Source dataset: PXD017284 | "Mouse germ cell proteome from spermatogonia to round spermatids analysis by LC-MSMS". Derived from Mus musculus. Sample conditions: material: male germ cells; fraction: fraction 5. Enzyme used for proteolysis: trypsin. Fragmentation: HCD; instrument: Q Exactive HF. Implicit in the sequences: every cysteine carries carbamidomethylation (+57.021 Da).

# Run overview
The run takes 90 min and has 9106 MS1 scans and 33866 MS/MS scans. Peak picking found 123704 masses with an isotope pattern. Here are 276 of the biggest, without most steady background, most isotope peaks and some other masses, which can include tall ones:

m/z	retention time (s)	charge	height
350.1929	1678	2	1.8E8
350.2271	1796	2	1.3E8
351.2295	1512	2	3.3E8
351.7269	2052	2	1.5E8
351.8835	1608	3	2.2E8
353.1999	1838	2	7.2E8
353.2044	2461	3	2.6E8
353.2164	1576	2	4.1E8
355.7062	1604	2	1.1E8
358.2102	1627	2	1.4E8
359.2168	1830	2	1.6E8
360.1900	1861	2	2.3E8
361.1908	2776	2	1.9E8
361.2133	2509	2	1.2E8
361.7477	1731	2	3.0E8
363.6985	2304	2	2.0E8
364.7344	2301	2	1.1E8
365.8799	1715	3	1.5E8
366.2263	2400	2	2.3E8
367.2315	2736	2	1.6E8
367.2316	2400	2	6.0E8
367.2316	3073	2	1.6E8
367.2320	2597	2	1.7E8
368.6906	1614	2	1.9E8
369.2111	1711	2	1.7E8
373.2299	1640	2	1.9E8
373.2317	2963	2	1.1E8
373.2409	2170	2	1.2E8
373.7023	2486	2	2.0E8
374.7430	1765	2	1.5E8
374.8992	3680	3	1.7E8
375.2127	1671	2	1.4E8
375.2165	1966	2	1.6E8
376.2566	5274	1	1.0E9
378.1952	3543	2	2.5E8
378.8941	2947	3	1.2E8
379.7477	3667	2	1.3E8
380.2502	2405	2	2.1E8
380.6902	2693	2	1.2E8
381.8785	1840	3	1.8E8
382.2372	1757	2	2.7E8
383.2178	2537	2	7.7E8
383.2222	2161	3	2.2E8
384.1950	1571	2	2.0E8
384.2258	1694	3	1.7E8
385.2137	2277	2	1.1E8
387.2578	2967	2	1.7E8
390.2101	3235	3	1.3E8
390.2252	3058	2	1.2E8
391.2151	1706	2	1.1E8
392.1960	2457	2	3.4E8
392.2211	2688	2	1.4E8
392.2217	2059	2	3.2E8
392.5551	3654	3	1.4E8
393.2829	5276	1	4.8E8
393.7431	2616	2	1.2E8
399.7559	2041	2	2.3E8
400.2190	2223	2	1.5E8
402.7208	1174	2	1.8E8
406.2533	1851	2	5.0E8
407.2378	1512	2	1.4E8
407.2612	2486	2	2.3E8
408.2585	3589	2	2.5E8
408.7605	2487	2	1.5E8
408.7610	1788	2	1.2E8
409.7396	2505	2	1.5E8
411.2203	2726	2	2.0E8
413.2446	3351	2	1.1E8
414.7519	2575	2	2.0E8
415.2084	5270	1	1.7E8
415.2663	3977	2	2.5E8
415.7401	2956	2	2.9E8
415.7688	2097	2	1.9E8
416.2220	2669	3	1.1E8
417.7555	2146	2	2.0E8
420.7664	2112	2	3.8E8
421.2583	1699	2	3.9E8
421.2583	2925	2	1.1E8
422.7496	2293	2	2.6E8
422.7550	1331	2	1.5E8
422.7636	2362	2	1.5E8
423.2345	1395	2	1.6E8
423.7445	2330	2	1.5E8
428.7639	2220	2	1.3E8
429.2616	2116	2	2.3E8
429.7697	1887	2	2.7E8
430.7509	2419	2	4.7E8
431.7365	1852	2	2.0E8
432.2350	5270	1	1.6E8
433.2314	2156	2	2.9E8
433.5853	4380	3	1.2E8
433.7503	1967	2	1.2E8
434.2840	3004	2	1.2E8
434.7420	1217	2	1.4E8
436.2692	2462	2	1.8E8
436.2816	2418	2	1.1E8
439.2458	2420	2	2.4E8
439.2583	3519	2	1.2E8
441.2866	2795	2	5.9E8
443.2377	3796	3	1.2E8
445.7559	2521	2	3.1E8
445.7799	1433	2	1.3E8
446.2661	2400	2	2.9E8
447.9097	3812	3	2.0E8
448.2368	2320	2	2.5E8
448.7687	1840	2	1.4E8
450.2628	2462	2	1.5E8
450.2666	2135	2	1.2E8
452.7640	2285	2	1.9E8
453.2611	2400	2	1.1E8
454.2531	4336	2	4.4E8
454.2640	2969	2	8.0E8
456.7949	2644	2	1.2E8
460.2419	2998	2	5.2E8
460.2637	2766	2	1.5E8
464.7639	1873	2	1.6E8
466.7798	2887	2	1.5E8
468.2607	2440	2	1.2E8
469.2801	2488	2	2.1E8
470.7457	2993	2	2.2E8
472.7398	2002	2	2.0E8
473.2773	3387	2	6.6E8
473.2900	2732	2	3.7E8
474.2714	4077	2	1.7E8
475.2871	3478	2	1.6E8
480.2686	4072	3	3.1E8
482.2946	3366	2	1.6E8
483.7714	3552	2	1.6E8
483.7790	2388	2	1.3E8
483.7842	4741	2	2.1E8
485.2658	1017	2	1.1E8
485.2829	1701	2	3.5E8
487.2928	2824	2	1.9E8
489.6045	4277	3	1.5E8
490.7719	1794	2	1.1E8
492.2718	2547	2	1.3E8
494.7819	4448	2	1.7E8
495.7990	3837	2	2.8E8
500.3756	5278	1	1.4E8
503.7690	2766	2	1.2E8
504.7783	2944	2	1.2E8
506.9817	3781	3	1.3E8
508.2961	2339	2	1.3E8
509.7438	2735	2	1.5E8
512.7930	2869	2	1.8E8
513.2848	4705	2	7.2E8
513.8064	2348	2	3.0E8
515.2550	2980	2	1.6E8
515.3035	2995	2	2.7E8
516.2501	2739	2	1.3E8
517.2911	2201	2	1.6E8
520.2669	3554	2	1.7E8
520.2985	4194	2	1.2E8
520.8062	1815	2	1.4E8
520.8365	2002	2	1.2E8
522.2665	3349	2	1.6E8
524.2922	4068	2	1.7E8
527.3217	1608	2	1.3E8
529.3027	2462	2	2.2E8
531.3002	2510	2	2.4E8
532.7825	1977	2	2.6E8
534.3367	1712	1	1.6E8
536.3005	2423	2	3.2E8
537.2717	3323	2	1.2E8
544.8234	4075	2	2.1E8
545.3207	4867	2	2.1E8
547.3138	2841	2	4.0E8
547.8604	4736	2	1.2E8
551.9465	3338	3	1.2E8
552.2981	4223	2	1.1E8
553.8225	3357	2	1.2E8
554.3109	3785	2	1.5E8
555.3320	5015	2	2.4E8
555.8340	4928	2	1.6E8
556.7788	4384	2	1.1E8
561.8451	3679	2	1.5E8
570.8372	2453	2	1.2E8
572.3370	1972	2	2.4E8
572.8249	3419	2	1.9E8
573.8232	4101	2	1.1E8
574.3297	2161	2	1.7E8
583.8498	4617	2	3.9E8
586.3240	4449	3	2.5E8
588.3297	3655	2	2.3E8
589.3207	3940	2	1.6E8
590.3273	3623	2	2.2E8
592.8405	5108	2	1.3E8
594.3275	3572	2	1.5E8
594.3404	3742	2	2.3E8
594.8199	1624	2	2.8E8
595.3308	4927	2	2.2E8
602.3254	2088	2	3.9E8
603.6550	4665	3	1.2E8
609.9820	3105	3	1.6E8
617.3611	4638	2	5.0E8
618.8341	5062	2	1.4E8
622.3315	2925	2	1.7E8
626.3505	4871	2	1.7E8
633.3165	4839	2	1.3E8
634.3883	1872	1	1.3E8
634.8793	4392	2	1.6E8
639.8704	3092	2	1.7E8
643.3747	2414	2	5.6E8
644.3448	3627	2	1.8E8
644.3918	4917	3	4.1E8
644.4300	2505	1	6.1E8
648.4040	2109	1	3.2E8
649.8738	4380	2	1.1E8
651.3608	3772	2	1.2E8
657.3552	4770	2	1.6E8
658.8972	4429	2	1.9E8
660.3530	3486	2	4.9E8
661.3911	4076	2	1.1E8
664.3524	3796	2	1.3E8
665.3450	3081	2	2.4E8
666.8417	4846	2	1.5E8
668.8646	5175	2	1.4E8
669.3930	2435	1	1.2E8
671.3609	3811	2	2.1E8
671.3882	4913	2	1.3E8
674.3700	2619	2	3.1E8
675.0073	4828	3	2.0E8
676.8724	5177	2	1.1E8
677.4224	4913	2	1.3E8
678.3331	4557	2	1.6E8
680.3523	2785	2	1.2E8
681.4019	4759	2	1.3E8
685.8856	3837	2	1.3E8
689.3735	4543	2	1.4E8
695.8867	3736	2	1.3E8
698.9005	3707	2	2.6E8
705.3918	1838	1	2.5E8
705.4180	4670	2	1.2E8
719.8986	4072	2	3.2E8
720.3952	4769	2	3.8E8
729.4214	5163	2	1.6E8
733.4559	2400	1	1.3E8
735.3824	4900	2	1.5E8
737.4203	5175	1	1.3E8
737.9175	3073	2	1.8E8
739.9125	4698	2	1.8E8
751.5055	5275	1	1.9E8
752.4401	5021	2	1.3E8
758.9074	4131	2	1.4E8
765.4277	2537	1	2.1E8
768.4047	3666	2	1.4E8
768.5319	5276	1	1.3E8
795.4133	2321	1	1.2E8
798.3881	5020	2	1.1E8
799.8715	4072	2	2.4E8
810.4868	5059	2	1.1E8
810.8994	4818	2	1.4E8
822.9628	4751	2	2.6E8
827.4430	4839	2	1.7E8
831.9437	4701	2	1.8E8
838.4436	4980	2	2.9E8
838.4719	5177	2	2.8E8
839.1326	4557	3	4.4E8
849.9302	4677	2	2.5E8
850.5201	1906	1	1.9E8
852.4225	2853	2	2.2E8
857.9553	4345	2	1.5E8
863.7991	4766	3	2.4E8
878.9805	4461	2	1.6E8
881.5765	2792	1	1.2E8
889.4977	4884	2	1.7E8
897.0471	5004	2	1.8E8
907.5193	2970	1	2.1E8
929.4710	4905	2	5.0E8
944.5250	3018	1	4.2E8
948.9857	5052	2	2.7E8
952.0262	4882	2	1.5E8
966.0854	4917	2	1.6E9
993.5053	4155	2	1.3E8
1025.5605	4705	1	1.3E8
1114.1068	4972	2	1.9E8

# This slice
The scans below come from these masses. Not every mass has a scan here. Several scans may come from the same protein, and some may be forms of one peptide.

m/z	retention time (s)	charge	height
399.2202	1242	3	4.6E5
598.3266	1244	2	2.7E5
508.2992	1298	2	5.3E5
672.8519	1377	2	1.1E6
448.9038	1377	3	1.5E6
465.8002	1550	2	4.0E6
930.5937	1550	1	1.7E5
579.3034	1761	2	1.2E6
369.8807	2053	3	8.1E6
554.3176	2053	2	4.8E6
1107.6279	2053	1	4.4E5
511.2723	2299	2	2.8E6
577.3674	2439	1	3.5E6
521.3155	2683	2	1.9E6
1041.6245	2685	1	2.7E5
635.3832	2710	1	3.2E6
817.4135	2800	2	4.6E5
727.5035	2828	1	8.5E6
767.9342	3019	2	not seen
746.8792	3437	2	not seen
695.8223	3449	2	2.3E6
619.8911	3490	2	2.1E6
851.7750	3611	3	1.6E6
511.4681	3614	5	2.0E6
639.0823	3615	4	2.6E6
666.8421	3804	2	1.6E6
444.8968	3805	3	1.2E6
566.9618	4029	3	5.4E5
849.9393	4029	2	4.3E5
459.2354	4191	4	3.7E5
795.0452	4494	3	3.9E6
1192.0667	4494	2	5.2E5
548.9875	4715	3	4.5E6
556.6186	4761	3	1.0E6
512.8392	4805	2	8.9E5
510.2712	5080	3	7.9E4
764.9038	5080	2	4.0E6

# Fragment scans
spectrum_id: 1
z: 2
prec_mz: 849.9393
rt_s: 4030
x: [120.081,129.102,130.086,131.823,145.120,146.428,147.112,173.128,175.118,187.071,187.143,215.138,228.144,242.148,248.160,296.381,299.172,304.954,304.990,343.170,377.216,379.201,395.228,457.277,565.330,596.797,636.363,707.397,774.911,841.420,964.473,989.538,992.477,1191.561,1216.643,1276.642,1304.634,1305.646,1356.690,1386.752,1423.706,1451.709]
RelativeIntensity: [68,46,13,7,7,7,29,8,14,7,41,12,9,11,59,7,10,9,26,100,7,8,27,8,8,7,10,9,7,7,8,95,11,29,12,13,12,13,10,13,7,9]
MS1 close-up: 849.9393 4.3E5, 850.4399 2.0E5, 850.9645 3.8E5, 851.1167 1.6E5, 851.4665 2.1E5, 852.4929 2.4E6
Possible peptides:
#1 RAN[+0.9840]NTTYGLAAGLFTK (confidence 98%)
Source protein: Aldehyde dehydrogenase 1A1 (Aldh1a1, P24549)
Fragment ions: y1 (147.11), y2 (248.16), y3 (395.23), y5 (565.33), y6 (636.36), y7 (707.40), y13 (1356.69), b2 (228.14), b3 (343.17), b9 (992.48), b12 (1191.56), b13 (1304.63), b14 (1451.71), y1-H2O (129.10), y1-NH3 (130.09), y3-H2O (377.22), a9 (964.47), prec-NH3^2 (841.42), internal-AN[+0.9840] (187.07), internal-GLA (242.15), imm F (120.08), b13+i (1305.65)

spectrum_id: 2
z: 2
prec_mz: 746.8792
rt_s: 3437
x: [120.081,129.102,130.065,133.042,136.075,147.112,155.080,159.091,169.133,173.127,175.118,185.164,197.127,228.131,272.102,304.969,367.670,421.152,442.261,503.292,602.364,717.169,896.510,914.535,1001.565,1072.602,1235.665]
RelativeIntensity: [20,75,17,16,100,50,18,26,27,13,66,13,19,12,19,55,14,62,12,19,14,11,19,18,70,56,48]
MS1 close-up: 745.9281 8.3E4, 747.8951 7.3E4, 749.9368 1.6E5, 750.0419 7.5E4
Possible peptides:
#1 CPYASAQLVNLTR (confidence 99%)
Source protein: Zinc finger protein 513 (Znf513, Q6PD29)
Fragment ions: y1 (175.12), y4 (503.29), y5 (602.36), y8 (914.54), y9 (1001.57), y10 (1072.60), y11 (1235.67), b3 (421.15), a1 (133.04), internal-NL (228.13), imm Y (136.08)

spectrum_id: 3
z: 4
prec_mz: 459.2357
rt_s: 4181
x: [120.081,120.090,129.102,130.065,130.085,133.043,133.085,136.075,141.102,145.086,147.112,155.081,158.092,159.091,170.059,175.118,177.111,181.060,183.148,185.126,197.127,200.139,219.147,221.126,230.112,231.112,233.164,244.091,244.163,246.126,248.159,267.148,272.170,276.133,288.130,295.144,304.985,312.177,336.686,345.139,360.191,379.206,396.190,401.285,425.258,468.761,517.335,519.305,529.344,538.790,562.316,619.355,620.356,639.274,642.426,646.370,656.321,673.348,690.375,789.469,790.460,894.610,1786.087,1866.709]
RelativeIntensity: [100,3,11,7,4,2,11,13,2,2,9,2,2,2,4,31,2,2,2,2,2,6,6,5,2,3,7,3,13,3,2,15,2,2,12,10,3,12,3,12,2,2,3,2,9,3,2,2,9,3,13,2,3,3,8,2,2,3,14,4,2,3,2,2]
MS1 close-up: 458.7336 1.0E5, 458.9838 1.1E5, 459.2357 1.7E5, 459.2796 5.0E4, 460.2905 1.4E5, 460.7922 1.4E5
Possible peptides:
#1 FFTQDVGTFVQHIHR via the M+2 peak (confidence 99%)
Source protein: Zinc finger protein 518A (Znf518a, B2RRF6)
Fragment ions: y1 (175.12), y2 (312.18), y3 (425.26), y4 (562.32), y5 (690.38), y7^2 (468.76), b2 (295.14), b3 (396.19), b5 (639.27), y1-NH3 (158.09), y5-NH3 (673.35), y9-H2O^2 (538.79), a2 (267.15), internal-TQ (230.11), internal-QD (244.09), internal-TQD (345.14), internal-QHI (379.21), imm F (120.08)

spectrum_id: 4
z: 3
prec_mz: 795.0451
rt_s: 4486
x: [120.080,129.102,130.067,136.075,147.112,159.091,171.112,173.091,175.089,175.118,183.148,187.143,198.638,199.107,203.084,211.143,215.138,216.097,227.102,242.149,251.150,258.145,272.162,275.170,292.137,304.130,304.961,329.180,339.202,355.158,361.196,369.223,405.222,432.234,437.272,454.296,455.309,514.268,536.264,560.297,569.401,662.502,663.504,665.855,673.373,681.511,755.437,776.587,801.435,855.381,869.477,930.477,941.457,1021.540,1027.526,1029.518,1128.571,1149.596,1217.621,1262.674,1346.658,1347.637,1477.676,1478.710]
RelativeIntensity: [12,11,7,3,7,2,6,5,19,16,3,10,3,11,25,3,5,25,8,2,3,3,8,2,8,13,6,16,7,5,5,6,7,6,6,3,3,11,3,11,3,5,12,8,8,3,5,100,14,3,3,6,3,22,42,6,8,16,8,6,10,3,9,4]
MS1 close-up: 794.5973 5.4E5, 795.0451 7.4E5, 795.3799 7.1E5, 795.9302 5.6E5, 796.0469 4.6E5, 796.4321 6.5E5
Possible peptides:
#1 MATPTPGHIMSMTPEQLQAWR (confidence 99%)
Source protein: Splicing factor 3B subunit 1 (Sf3b1, Q99NB9)
Fragment ions: y1 (175.12), y2 (361.20), y3 (432.23), y4 (560.30), y5 (673.37), y6 (801.44), y7 (930.48), y8 (1027.53), y8^2 (514.27), y9 (1128.57), y11 (1346.66), y12 (1477.68), y16^2 (941.46), b2 (203.08), b3 (304.13), a2 (175.09), internal-PGH (292.14), internal-PEQ (355.16), internal-PGHI (405.22), internal-PGHIM (536.26), imm W (159.09)

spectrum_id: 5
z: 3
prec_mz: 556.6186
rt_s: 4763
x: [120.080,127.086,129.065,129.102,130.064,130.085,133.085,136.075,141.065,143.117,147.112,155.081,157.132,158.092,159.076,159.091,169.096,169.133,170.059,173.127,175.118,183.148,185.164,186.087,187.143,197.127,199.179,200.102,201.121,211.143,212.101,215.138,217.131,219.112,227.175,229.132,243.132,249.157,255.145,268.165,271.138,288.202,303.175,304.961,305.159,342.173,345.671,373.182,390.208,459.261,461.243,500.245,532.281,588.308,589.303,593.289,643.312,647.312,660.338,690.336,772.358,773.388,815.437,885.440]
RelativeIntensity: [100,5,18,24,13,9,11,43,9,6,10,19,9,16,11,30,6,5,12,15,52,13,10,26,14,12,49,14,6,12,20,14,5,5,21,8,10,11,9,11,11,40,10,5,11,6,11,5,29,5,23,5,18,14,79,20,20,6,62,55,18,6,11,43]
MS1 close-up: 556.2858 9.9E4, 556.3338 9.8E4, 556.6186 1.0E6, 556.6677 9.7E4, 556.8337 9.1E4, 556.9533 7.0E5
Possible peptides:
#1 ASAAQAFFTIAGAASGAR (confidence 99%)
Source protein: Ectonucleoside triphosphate diphosphohydrolase 6 (Entpd6, Q3U0P5)
Fragment ions: y1 (175.12), y3 (303.18), y4 (390.21), y5 (461.24), y6 (532.28), y7 (589.30), y8 (660.34), b2 (159.08), b6 (500.25), b7 (647.31), y1-NH3 (158.09), y2-NH3 (229.13), y4-NH3 (373.18), y8-NH3 (643.31), b2-H2O (141.07), b3-H2O (212.10), internal-AGA (200.10), internal-AAQ (271.14), internal-AAQA (342.17), imm F (120.08)

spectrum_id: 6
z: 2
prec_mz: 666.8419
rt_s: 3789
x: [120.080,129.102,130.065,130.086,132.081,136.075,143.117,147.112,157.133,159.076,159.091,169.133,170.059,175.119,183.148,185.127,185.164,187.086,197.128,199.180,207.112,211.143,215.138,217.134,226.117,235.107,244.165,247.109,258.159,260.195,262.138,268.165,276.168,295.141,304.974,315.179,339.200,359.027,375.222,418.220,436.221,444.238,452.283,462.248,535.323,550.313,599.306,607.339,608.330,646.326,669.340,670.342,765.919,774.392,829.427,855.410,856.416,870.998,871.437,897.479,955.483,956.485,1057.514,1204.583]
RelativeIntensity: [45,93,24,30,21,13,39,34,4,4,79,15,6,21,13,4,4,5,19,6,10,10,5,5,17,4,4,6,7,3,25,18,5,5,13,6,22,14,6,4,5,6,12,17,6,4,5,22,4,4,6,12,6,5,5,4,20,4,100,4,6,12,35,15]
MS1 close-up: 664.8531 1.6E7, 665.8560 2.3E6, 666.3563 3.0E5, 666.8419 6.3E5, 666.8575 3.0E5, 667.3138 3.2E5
Possible peptides:
#1 KFWPQEVWGR (confidence 99%)
Source protein: Squalene synthase (Fdft1, P53798)
Fragment ions: y1 (175.12), y3 (418.22), y5 (646.33), y6 (774.39), y7 (871.44), y7^2 (436.22), y8 (1057.51), y9 (1204.58), b2 (276.17), b3 (462.25), b2-H2O (258.16), b3-H2O (444.24), b5-H2O (669.34), imm F (120.08), imm W (159.09)

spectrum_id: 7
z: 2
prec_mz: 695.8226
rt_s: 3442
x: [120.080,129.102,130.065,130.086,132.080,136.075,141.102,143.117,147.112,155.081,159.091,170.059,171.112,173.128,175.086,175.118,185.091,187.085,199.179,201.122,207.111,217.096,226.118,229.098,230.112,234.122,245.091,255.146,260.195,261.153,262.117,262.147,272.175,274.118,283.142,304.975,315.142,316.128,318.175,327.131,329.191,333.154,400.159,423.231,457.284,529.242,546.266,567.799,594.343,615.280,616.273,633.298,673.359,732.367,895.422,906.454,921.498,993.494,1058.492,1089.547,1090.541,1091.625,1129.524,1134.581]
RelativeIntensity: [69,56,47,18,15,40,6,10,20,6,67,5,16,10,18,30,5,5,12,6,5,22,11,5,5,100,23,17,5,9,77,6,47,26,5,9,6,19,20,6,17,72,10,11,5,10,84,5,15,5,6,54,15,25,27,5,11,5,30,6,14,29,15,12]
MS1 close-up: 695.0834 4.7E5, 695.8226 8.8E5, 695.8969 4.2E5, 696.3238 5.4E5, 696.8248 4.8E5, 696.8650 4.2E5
Possible peptides:
#1 NFAYYVSPMGNK (confidence 99%)
Source protein: Putative ATP-dependent RNA helicase TDRD12 (Tdrd12, Q9CWU0)
Fragment ions: y1 (147.11), y2 (261.15), y3 (318.18), y5 (546.27), y6 (633.30), y7 (732.37), y8 (895.42), y9 (1058.49), y10 (1129.52), b2 (262.12), b3 (333.15), y1-H2O (129.10), y1-NH3 (130.09), y5-NH3 (529.24), y6-NH3 (616.27), b2-NH3 (245.09), b3-H2O (315.14), b3-NH3 (316.13), a2 (234.12), internal-SP (185.09), internal-PM (229.10), internal-YY (327.13), internal-PMGN (400.16), imm F (120.08), imm Y (136.08)

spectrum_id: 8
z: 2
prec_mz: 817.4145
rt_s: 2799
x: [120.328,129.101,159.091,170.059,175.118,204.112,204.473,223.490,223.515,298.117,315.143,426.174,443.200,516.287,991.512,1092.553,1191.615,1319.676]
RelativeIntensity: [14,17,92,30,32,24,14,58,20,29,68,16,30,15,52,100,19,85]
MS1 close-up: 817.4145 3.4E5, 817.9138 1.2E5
Possible peptides:
#1 WQQVTSTSSININR (confidence 90%)
Source protein: A-kinase anchor protein 9 (Akap9, Q70FJ1)
Fragment ions: y1 (175.12), y4 (516.29), y9 (991.51), y10 (1092.55), y11 (1191.62), y12 (1319.68), b2 (315.14), b3 (443.20), b2-NH3 (298.12), b3-NH3 (426.17), imm W (159.09)

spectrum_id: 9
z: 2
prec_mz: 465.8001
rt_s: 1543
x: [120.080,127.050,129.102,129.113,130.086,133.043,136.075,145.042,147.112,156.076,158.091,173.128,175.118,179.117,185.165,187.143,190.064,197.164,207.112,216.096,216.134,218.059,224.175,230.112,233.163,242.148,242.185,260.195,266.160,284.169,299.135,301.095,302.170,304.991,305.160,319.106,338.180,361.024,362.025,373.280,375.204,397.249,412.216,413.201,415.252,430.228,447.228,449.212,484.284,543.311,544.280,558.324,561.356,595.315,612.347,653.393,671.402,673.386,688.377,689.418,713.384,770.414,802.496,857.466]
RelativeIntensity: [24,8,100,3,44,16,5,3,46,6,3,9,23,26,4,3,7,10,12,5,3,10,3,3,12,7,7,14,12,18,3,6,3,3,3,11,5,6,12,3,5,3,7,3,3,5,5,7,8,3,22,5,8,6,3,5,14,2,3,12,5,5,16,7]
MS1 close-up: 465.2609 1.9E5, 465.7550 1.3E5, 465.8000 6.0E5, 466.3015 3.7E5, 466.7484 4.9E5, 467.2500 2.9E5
Possible peptides:
#1 KLQSTLLK (confidence 99%)
Source protein: Nucleolus and neural progenitor protein (Nepro, Q8R2U2)
Fragment ions: y1 (147.11), y2 (260.20), y3 (373.28), y5 (561.36), y6 (689.42), y7 (802.50), b2 (242.19), b5 (558.32), b6 (671.40), y1-H2O (129.10), y1-NH3 (130.09), b2-H2O (224.18), b6-H2O (653.39), internal-STL (302.17), internal-STLL (415.25), internal-LQST (430.23)

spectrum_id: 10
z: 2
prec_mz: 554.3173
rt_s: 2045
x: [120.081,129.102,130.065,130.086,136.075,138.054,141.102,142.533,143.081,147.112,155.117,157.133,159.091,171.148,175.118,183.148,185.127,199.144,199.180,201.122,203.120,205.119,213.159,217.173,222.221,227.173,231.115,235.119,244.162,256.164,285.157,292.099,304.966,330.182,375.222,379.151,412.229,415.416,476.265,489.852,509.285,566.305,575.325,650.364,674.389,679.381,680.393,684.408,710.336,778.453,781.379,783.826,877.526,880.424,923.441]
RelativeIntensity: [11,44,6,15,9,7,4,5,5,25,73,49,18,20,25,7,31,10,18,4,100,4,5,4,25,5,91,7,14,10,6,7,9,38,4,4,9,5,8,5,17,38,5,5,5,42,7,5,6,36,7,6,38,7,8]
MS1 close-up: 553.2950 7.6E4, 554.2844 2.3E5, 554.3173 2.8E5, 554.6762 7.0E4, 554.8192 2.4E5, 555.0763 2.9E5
Possible peptides:
#1 VMVVLGPHAGK (confidence 99%)
Source protein: G-patch domain and KOW motifs-containing protein (Gpkow, Q56A08)
Fragment ions: y1 (147.11), y4 (412.23), y5 (509.29), y6 (566.31), y7 (679.38), y8 (778.45), y9 (877.53), b2 (231.12), b3 (330.18), y1-H2O (129.10), y1-NH3 (130.09), a2 (203.12), internal-VV-CO (171.15), internal-VV (199.14), internal-VL (213.16), internal-PH (235.12)
Likely interfering peptide: ALAAAGYDVEK/2 at m/z 554.29, with b2 (185.13), b3 (256.16), y3 (375.22), y6 (710.34), y9 (923.44)

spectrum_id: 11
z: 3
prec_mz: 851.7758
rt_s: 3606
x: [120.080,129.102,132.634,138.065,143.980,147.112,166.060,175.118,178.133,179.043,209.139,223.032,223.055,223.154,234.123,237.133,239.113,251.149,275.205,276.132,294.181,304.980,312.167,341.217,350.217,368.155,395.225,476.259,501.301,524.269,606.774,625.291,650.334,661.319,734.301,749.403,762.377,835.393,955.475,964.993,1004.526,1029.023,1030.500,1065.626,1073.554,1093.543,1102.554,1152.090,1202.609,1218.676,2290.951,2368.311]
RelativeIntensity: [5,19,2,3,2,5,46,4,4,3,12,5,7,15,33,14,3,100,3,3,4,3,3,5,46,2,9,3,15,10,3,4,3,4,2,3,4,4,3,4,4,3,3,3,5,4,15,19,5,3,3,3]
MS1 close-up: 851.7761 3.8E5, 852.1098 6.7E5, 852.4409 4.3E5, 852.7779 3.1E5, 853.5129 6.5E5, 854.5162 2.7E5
Possible peptides:
#1 IHVFQFARPPGETPTLTHETFK (confidence 99%)
Source protein: Ectonucleoside triphosphate diphosphohydrolase 6 (Entpd6, Q3U0P5)
Fragment ions: y1 (147.11), y2 (294.18), y3 (395.23), y4 (524.27), y6 (762.38), y9 (1073.55), y17^2 (964.99), y18^2 (1029.02), y19^2 (1102.55), y20^2 (1152.09), b2 (251.15), b3 (350.22), y1-H2O (129.10), y19-H2O^2 (1093.54), a2 (223.15), internal-HV-CO (209.14), internal-HV (237.13), internal-TH (239.11), internal-FQ (276.13), internal-THE (368.16), imm F (120.08)

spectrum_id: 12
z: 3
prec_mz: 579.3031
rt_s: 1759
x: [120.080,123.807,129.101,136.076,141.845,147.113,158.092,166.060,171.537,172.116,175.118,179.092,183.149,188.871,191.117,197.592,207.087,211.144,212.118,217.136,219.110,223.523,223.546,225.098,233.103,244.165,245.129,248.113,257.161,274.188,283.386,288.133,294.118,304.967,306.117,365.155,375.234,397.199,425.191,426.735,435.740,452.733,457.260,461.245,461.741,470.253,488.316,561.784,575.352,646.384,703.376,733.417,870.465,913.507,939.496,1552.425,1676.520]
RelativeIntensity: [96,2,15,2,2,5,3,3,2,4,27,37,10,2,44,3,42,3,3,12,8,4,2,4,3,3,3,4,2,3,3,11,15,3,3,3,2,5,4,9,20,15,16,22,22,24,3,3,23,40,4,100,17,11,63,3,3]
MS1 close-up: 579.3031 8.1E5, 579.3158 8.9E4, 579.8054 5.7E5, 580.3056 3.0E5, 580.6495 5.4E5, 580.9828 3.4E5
Possible peptides: unidentified

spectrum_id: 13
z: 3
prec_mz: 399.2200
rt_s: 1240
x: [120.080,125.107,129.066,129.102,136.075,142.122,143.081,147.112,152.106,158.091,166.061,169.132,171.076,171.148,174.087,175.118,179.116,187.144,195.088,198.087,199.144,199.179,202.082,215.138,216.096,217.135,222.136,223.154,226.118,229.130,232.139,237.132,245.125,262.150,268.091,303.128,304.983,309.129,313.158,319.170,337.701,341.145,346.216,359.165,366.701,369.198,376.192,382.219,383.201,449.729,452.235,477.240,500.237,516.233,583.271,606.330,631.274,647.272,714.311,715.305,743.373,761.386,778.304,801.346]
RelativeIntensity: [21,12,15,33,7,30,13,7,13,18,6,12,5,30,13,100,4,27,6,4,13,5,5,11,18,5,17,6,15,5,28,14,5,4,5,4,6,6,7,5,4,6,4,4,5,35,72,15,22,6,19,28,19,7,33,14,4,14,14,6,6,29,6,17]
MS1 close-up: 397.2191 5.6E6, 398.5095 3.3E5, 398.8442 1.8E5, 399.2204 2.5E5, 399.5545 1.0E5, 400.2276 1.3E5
Possible peptides:
#1 VVVHGNLTGGSR (confidence 99%)
Source protein: Nucleolus and neural progenitor protein (Nepro, Q8R2U2)
Fragment ions: y1 (175.12), y2 (262.15), y3 (319.17), y4 (376.19), y5 (477.24), y8 (761.39), y9^2 (449.73), b2 (199.14), b6 (606.33), y1-NH3 (158.09), y2-NH3 (245.13), y4-NH3 (359.17), y8-H2O (743.37), a2 (171.15), internal-TGG-H2O (198.09), internal-GGS (202.08), internal-TGG (216.10), internal-TGGS (303.13), internal-HGN (309.13)

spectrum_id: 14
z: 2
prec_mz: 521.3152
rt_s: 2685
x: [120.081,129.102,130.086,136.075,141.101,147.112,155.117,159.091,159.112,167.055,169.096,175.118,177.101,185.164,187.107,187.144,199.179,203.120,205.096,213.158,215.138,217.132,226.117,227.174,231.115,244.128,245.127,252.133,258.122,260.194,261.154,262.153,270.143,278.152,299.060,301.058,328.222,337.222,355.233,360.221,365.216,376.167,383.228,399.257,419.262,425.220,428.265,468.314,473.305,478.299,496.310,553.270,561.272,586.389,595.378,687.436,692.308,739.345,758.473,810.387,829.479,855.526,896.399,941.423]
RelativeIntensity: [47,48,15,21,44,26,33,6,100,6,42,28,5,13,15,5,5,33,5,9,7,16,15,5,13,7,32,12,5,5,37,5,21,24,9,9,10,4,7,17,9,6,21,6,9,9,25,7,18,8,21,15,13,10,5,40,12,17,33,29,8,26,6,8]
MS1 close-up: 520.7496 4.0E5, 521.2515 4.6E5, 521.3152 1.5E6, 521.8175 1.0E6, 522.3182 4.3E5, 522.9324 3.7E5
Possible peptides:
#1 SVPATLLVNK (confidence 99%)
Source protein: Zinc finger protein 518A (Znf518a, B2RRF6)
Fragment ions: y1 (147.11), y2 (261.15), y3 (360.22), y4 (473.31), y5 (586.39), y6 (687.44), y7 (758.47), y8 (855.53), y8^2 (428.27), b2 (187.11), y1-H2O (129.10), y1-NH3 (130.09), y2-NH3 (244.13), y8-H2O^2 (419.26), b2-H2O (169.10), a2 (159.11), internal-PAT-H2O (252.13), internal-PAT (270.14), internal-TLL (328.22), internal-PATL (383.23), internal-ATLL (399.26), internal-PATLL (496.31), internal-PATLLV (595.38)
Likely interfering peptide: VMAWYQSR/2 at m/z 520.75, with y1 (175.12), b2 (231.12), y4 (553.27), y5 (739.35), y6 (810.39), y7 (941.42)

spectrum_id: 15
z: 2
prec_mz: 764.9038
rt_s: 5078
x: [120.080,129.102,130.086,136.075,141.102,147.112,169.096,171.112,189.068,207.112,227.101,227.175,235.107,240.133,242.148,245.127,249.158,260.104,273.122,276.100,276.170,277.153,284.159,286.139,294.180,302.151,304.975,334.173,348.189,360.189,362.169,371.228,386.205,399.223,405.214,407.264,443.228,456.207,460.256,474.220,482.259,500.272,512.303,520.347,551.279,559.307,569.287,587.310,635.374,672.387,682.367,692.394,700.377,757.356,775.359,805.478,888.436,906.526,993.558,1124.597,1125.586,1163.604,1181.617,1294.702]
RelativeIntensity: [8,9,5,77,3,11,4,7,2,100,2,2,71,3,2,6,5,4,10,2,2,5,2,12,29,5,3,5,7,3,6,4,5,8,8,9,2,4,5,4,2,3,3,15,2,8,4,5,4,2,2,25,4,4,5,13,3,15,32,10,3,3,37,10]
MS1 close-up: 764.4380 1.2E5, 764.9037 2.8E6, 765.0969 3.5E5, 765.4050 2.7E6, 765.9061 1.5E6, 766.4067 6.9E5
Possible peptides:
#1 AYLGMSTLGDLIFK (confidence 99%)
Source protein: Symplekin (Sympk, Q80X82)
Fragment ions: y1 (147.11), y2 (294.18), y3 (407.26), y4 (520.35), y5 (635.37), y6 (692.39), y7 (805.48), y8 (906.53), y9 (993.56), y10 (1124.60), y11 (1181.62), y12 (1294.70), b2 (235.11), b3 (348.19), b4 (405.21), y1-H2O (129.10), y1-NH3 (130.09), y2-H2O (276.17), y2-NH3 (277.15), y11-H2O (1163.60), a2 (207.11), internal-LG (171.11), internal-GM (189.07), internal-LI (227.18), internal-GMS (276.10), internal-LGD (286.14), internal-LGM (302.15), internal-YLG (334.17), internal-LGDL (399.22), imm F (120.08), imm Y (136.08)

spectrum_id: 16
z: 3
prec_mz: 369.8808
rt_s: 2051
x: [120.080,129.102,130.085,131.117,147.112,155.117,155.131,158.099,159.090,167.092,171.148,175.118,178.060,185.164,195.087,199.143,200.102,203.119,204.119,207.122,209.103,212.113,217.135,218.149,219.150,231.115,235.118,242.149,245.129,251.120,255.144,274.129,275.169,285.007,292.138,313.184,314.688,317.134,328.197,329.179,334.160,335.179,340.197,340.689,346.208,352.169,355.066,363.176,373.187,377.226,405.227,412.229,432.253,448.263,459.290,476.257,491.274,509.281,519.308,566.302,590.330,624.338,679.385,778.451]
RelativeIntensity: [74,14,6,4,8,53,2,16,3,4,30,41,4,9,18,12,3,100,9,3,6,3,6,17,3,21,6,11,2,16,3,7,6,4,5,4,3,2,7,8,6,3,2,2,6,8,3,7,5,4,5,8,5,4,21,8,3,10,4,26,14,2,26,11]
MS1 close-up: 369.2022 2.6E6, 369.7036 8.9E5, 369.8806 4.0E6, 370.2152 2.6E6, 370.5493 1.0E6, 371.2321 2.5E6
The same neutral mass as scan 10, in a different charge state and at about the same time. The peaks in common include that scan's b2, y1, y4, y5, y6, y7 and y8.
Possible peptides:
#1 VMVVLGPHAGK (confidence 99%)
Source protein: G-patch domain and KOW motifs-containing protein (Gpkow, Q56A08)
Fragment ions: y1 (147.11), y3 (275.17), y4 (412.23), y5 (509.28), y5^2 (255.14), y6 (566.30), y7 (679.39), y7^2 (340.20), y8 (778.45), b2 (231.12), y1-H2O (129.10), y1-NH3 (130.09), a2 (203.12), internal-GPH (292.14), internal-GPHA (363.18)

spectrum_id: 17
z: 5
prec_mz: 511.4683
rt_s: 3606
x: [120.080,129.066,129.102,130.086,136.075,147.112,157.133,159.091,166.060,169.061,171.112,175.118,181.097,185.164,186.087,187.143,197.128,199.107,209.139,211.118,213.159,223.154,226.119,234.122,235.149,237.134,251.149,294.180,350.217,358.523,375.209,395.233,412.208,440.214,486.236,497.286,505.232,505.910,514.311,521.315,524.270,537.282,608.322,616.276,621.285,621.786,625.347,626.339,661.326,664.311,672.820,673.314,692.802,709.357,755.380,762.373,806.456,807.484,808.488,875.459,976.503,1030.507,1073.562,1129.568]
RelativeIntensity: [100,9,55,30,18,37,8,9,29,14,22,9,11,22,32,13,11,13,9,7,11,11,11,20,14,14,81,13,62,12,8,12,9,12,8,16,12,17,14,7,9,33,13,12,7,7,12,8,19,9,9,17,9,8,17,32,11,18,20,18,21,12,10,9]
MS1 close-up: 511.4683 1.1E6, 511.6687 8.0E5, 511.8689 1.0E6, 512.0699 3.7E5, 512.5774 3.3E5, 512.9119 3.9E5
The same neutral mass as scan 11, at another charge and at about the same time. Shared peaks include that scan's b2, b3, y1, y2, y4, y6 and y9.
Possible peptides:
#1 IHVFQFARPPGETPTLTHETFK (confidence 99%)
Source protein: Ectonucleoside triphosphate diphosphohydrolase 6 (Entpd6, Q3U0P5)
Fragment ions: y1 (147.11), y2 (294.18), y4 (524.27), y5 (661.33), y6 (762.37), y7 (875.46), y8 (976.50), y9 (1073.56), y9^2 (537.28), y9^3 (358.52), b2 (251.15), b3 (350.22), b4 (497.29), b5 (625.35), y1-H2O (129.10), y1-NH3 (130.09), b5-NH3 (608.32), b6-NH3 (755.38), a2 (223.15), internal-TP-CO (171.11), internal-TP-H2O (181.10), internal-TP (199.11), internal-HV-CO (209.14), internal-HV (237.13), internal-FAR (375.21), imm F (120.08)

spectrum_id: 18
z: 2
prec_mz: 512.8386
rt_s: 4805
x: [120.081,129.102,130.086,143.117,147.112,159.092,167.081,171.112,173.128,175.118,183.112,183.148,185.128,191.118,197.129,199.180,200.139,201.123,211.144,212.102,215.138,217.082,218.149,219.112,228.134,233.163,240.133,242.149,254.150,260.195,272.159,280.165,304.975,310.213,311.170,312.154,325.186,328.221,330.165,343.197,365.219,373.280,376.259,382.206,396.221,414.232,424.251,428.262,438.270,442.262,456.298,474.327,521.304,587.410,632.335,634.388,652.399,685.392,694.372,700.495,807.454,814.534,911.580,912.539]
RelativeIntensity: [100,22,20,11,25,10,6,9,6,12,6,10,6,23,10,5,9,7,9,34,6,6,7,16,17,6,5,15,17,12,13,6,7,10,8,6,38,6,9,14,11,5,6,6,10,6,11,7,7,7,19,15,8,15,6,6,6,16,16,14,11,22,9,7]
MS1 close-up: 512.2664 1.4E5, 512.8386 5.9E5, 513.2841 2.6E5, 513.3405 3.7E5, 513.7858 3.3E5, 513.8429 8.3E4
Possible peptides:
#1 IPNIITLLK (confidence 99%)
Source protein: Zinc finger protein 518A (Znf518a, B2RRF6)
Fragment ions: y1 (147.11), y2 (260.20), y3 (373.28), y4 (474.33), y5 (587.41), y6 (700.50), y7 (814.53), y8 (911.58), y8^2 (456.30), b2 (211.14), b3 (325.19), b4 (438.27), b6 (652.40), y1-H2O (129.10), y1-NH3 (130.09), b6-H2O (634.39), a2 (183.15), internal-IIT-H2O (310.21), internal-IIT (328.22), internal-NIIT (442.26)

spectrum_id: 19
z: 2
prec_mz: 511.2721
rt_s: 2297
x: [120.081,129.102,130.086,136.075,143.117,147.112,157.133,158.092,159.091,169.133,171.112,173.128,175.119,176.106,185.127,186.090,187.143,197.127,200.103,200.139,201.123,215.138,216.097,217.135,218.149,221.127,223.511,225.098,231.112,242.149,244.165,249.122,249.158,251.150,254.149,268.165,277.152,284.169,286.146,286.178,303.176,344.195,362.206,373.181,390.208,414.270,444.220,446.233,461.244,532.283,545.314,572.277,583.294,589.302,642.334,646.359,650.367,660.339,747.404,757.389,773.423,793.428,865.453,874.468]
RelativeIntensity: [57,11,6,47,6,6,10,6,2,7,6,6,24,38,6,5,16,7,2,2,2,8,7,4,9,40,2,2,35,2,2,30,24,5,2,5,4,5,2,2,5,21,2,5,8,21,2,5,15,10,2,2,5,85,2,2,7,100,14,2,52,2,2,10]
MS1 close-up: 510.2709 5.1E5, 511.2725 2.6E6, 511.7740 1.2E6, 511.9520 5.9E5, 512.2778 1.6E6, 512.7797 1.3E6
Against scan 5, this peptide measures about 646.30 Da lighter. Recurring here: that scan's y1, y3, y4, y5, y6, y7 and y8.
Possible peptides:
#1 FTIAGAASGAR (confidence 99%)
Source protein: Ectonucleoside triphosphate diphosphohydrolase 6 (Entpd6, Q3U0P5)
Fragment ions: y1 (175.12), y3 (303.18), y4 (390.21), y5 (461.24), y6 (532.28), y7 (589.30), y8 (660.34), y9 (773.42), y10 (874.47), b2 (249.12), b3 (362.21), y1-NH3 (158.09), y3-NH3 (286.15), y4-NH3 (373.18), y5-NH3 (444.22), y7-NH3 (572.28), y8-H2O (642.33), b2-H2O (231.11), b3-H2O (344.20), a2 (221.13), internal-IA-CO (157.13), internal-IA (185.13), internal-TI-CO (187.14), internal-TI-H2O (197.13), internal-AGA (200.10), internal-TI (215.14), internal-ASG (216.10), internal-IAG (242.15), imm F (120.08)

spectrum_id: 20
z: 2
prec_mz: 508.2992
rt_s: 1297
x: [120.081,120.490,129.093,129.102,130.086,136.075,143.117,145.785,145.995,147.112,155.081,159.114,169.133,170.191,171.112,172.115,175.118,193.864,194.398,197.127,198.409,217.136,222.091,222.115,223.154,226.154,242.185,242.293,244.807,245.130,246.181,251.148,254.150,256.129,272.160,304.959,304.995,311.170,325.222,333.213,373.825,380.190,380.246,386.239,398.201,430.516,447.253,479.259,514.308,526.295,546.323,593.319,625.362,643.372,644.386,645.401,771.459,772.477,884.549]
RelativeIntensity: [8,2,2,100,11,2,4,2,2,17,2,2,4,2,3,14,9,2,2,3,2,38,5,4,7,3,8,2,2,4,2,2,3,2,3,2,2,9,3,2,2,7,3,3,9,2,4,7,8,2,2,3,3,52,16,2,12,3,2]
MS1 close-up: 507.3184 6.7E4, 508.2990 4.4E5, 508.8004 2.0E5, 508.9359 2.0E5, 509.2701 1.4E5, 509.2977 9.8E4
Possible peptides:
#1 MLKPVNSVK (confidence 99%)
Source protein: Zinc finger protein 518A (Znf518a, B2RRF6)
Fragment ions: y1 (147.11), y2 (246.18), y3 (333.21), y4 (447.25), y5 (546.32), y6 (643.37), y7 (771.46), y7^2 (386.24), y8 (884.55), b2 (245.13), y1-H2O (129.10), y1-NH3 (130.09), y6-H2O (625.36), a2 (217.14), internal-PVN (311.17), internal-KPV (325.22), internal-PVNS (398.20)

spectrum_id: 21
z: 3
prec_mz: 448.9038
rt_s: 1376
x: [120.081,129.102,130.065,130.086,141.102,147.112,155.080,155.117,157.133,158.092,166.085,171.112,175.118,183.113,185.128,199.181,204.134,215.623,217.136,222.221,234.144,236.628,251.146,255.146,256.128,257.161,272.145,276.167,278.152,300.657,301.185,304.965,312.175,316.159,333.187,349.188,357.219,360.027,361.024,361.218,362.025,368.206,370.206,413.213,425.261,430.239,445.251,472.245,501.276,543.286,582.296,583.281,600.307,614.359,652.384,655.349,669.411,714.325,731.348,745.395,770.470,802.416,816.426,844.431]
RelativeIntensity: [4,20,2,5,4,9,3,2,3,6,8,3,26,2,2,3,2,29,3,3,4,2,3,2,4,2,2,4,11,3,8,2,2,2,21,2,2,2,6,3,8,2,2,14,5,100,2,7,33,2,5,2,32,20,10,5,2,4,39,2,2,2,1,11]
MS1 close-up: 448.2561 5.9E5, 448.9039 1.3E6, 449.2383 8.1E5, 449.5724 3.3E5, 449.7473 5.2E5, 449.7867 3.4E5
Possible peptides:
#1 KGASQAGMLAPGTR (confidence 99%)
Source protein: Calponin-3 (Cnn3, Q9DAW9)
Fragment ions: y1 (175.12), y2 (276.17), y3 (333.19), y4 (430.24), y4^2 (215.62), y5 (501.28), y6 (614.36), y7 (745.40), y8 (802.42), b3 (257.16), b5 (472.25), b5^2 (236.63), b6 (543.29), b6^2 (272.15), b7 (600.31), b7^2 (300.66), b8 (731.35), b9 (844.43), y1-NH3 (158.09), y3-NH3 (316.16), y4-NH3 (413.21), b3-H2O^2 (120.08), b7-H2O (582.30), b7-NH3 (583.28), b8-NH3 (714.33), internal-PG (155.08), internal-LA-CO (157.13), internal-LA (185.13), internal-PGT (256.13)

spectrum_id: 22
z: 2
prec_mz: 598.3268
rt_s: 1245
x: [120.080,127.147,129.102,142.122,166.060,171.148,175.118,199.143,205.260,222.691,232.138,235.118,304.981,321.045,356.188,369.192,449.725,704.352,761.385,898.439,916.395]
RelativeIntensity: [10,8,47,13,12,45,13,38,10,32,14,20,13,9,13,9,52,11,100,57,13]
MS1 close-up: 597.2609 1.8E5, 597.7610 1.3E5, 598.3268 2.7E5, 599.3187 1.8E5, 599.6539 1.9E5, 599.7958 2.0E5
Same neutral mass as scan 13, at another charge and at about the same time. Shared peaks include scan 13's b2, y1, y8 and y9^2.
Possible peptides:
#1 VVVHGNLTGGSR (confidence 90%)
Source protein: Nucleolus and neural progenitor protein (Nepro, Q8R2U2)
Fragment ions: y1 (175.12), y8 (761.39), y9 (898.44), y9^2 (449.73), b2 (199.14), a2 (171.15)

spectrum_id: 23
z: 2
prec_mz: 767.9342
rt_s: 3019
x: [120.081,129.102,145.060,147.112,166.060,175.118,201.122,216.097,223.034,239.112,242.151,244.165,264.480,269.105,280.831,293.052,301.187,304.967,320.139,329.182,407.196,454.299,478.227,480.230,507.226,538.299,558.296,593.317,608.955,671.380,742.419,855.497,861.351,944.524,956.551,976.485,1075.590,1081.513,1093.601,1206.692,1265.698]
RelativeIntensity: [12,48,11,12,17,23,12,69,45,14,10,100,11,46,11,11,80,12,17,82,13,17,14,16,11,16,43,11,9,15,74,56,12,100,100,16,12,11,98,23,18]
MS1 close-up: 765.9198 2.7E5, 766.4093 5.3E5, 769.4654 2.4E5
Possible peptides:
#1 SGAIIHTIALGPSAAR (confidence 99%)
Source protein: Calcium-activated chloride channel regulator 3A-1 (Clca3a1, Q9QX15)
Fragment ions: y1 (175.12), y6 (558.30), y7 (671.38), y8 (742.42), y9 (855.50), y10 (956.55), y11 (1093.60), y12 (1206.69), b2 (145.06), b3 (216.10), b4 (329.18), y11-H2O (1075.59), y11-H2O^2 (538.30), a4 (301.19), internal-HT (239.11), internal-GAI (242.15)

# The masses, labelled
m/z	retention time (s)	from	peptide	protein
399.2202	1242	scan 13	VVVHGNLTGGSR	Nepro
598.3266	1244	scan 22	VVVHGNLTGGSR	Nepro
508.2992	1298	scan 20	MLKPVNSVK	Znf518a
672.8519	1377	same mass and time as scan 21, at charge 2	KGASQAGMLAPGTR	Cnn3
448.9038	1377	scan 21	KGASQAGMLAPGTR	Cnn3
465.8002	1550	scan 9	KLQSTLLK	Nepro
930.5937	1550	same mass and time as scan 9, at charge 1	KLQSTLLK	Nepro
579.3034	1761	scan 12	unlabelled	-
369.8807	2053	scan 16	VMVVLGPHAGK	Gpkow
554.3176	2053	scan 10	VMVVLGPHAGK	Gpkow
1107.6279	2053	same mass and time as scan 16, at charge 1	VMVVLGPHAGK	Gpkow
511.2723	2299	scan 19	FTIAGAASGAR	Entpd6
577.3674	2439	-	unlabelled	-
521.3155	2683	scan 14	SVPATLLVNK	Znf518a
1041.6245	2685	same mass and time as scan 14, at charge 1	SVPATLLVNK	Znf518a
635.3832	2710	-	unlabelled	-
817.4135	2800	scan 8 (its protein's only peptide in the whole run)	WQQVTSTSSININR	Akap9 (rests on one peptide)
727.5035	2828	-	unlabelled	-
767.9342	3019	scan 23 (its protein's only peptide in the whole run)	SGAIIHTIALGPSAAR	Clca3a1 (rests on one peptide)
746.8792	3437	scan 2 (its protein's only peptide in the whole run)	CPYASAQLVNLTR	Znf513 (rests on one peptide)
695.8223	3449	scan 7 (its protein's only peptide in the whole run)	NFAYYVSPMGNK	Tdrd12 (rests on one peptide)
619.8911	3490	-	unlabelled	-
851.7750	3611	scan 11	IHVFQFARPPGETPTLTHETFK	Entpd6
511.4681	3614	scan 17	IHVFQFARPPGETPTLTHETFK	Entpd6
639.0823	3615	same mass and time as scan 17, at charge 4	IHVFQFARPPGETPTLTHETFK	Entpd6
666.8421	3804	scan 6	KFWPQEVWGR	Fdft1
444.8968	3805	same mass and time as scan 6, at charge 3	KFWPQEVWGR	Fdft1
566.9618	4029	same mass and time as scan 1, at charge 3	RAN[+0.9840]NTTYGLAAGLFTK	Aldh1a1
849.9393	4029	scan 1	RAN[+0.9840]NTTYGLAAGLFTK	Aldh1a1
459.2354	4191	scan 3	FFTQDVGTFVQHIHR via the M+2 peak	Znf518a
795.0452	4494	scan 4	MATPTPGHIMSMTPEQLQAWR	Sf3b1
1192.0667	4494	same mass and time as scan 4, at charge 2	MATPTPGHIMSMTPEQLQAWR	Sf3b1
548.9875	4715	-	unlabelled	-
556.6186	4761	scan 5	ASAAQAFFTIAGAASGAR	Entpd6
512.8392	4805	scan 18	IPNIITLLK	Znf518a
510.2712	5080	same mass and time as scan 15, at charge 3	AYLGMSTLGDLIFK	Sympk
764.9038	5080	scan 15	AYLGMSTLGDLIFK	Sympk

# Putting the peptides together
- Scans 3, 14, 18 and 20: 4 peptides of Zinc finger protein 518A (Znf518a, B2RRF6). These scans cover residues 216-230, 876-884, 960-969 and 1404-1412 of its 1478 residues.
- Scans 5, 11, 17 and 19: 3 peptides of Ectonucleoside triphosphate diphosphohydrolase 6 (Entpd6, Q3U0P5). These scans cover residues 37-54 and 87-108 of its 455 residues.
- Scans 9, 13 and 22: 2 peptides of Nucleolus and neural progenitor protein (Nepro, Q8R2U2). These scans cover residues 460-467 and 518-529 of its 564 residues.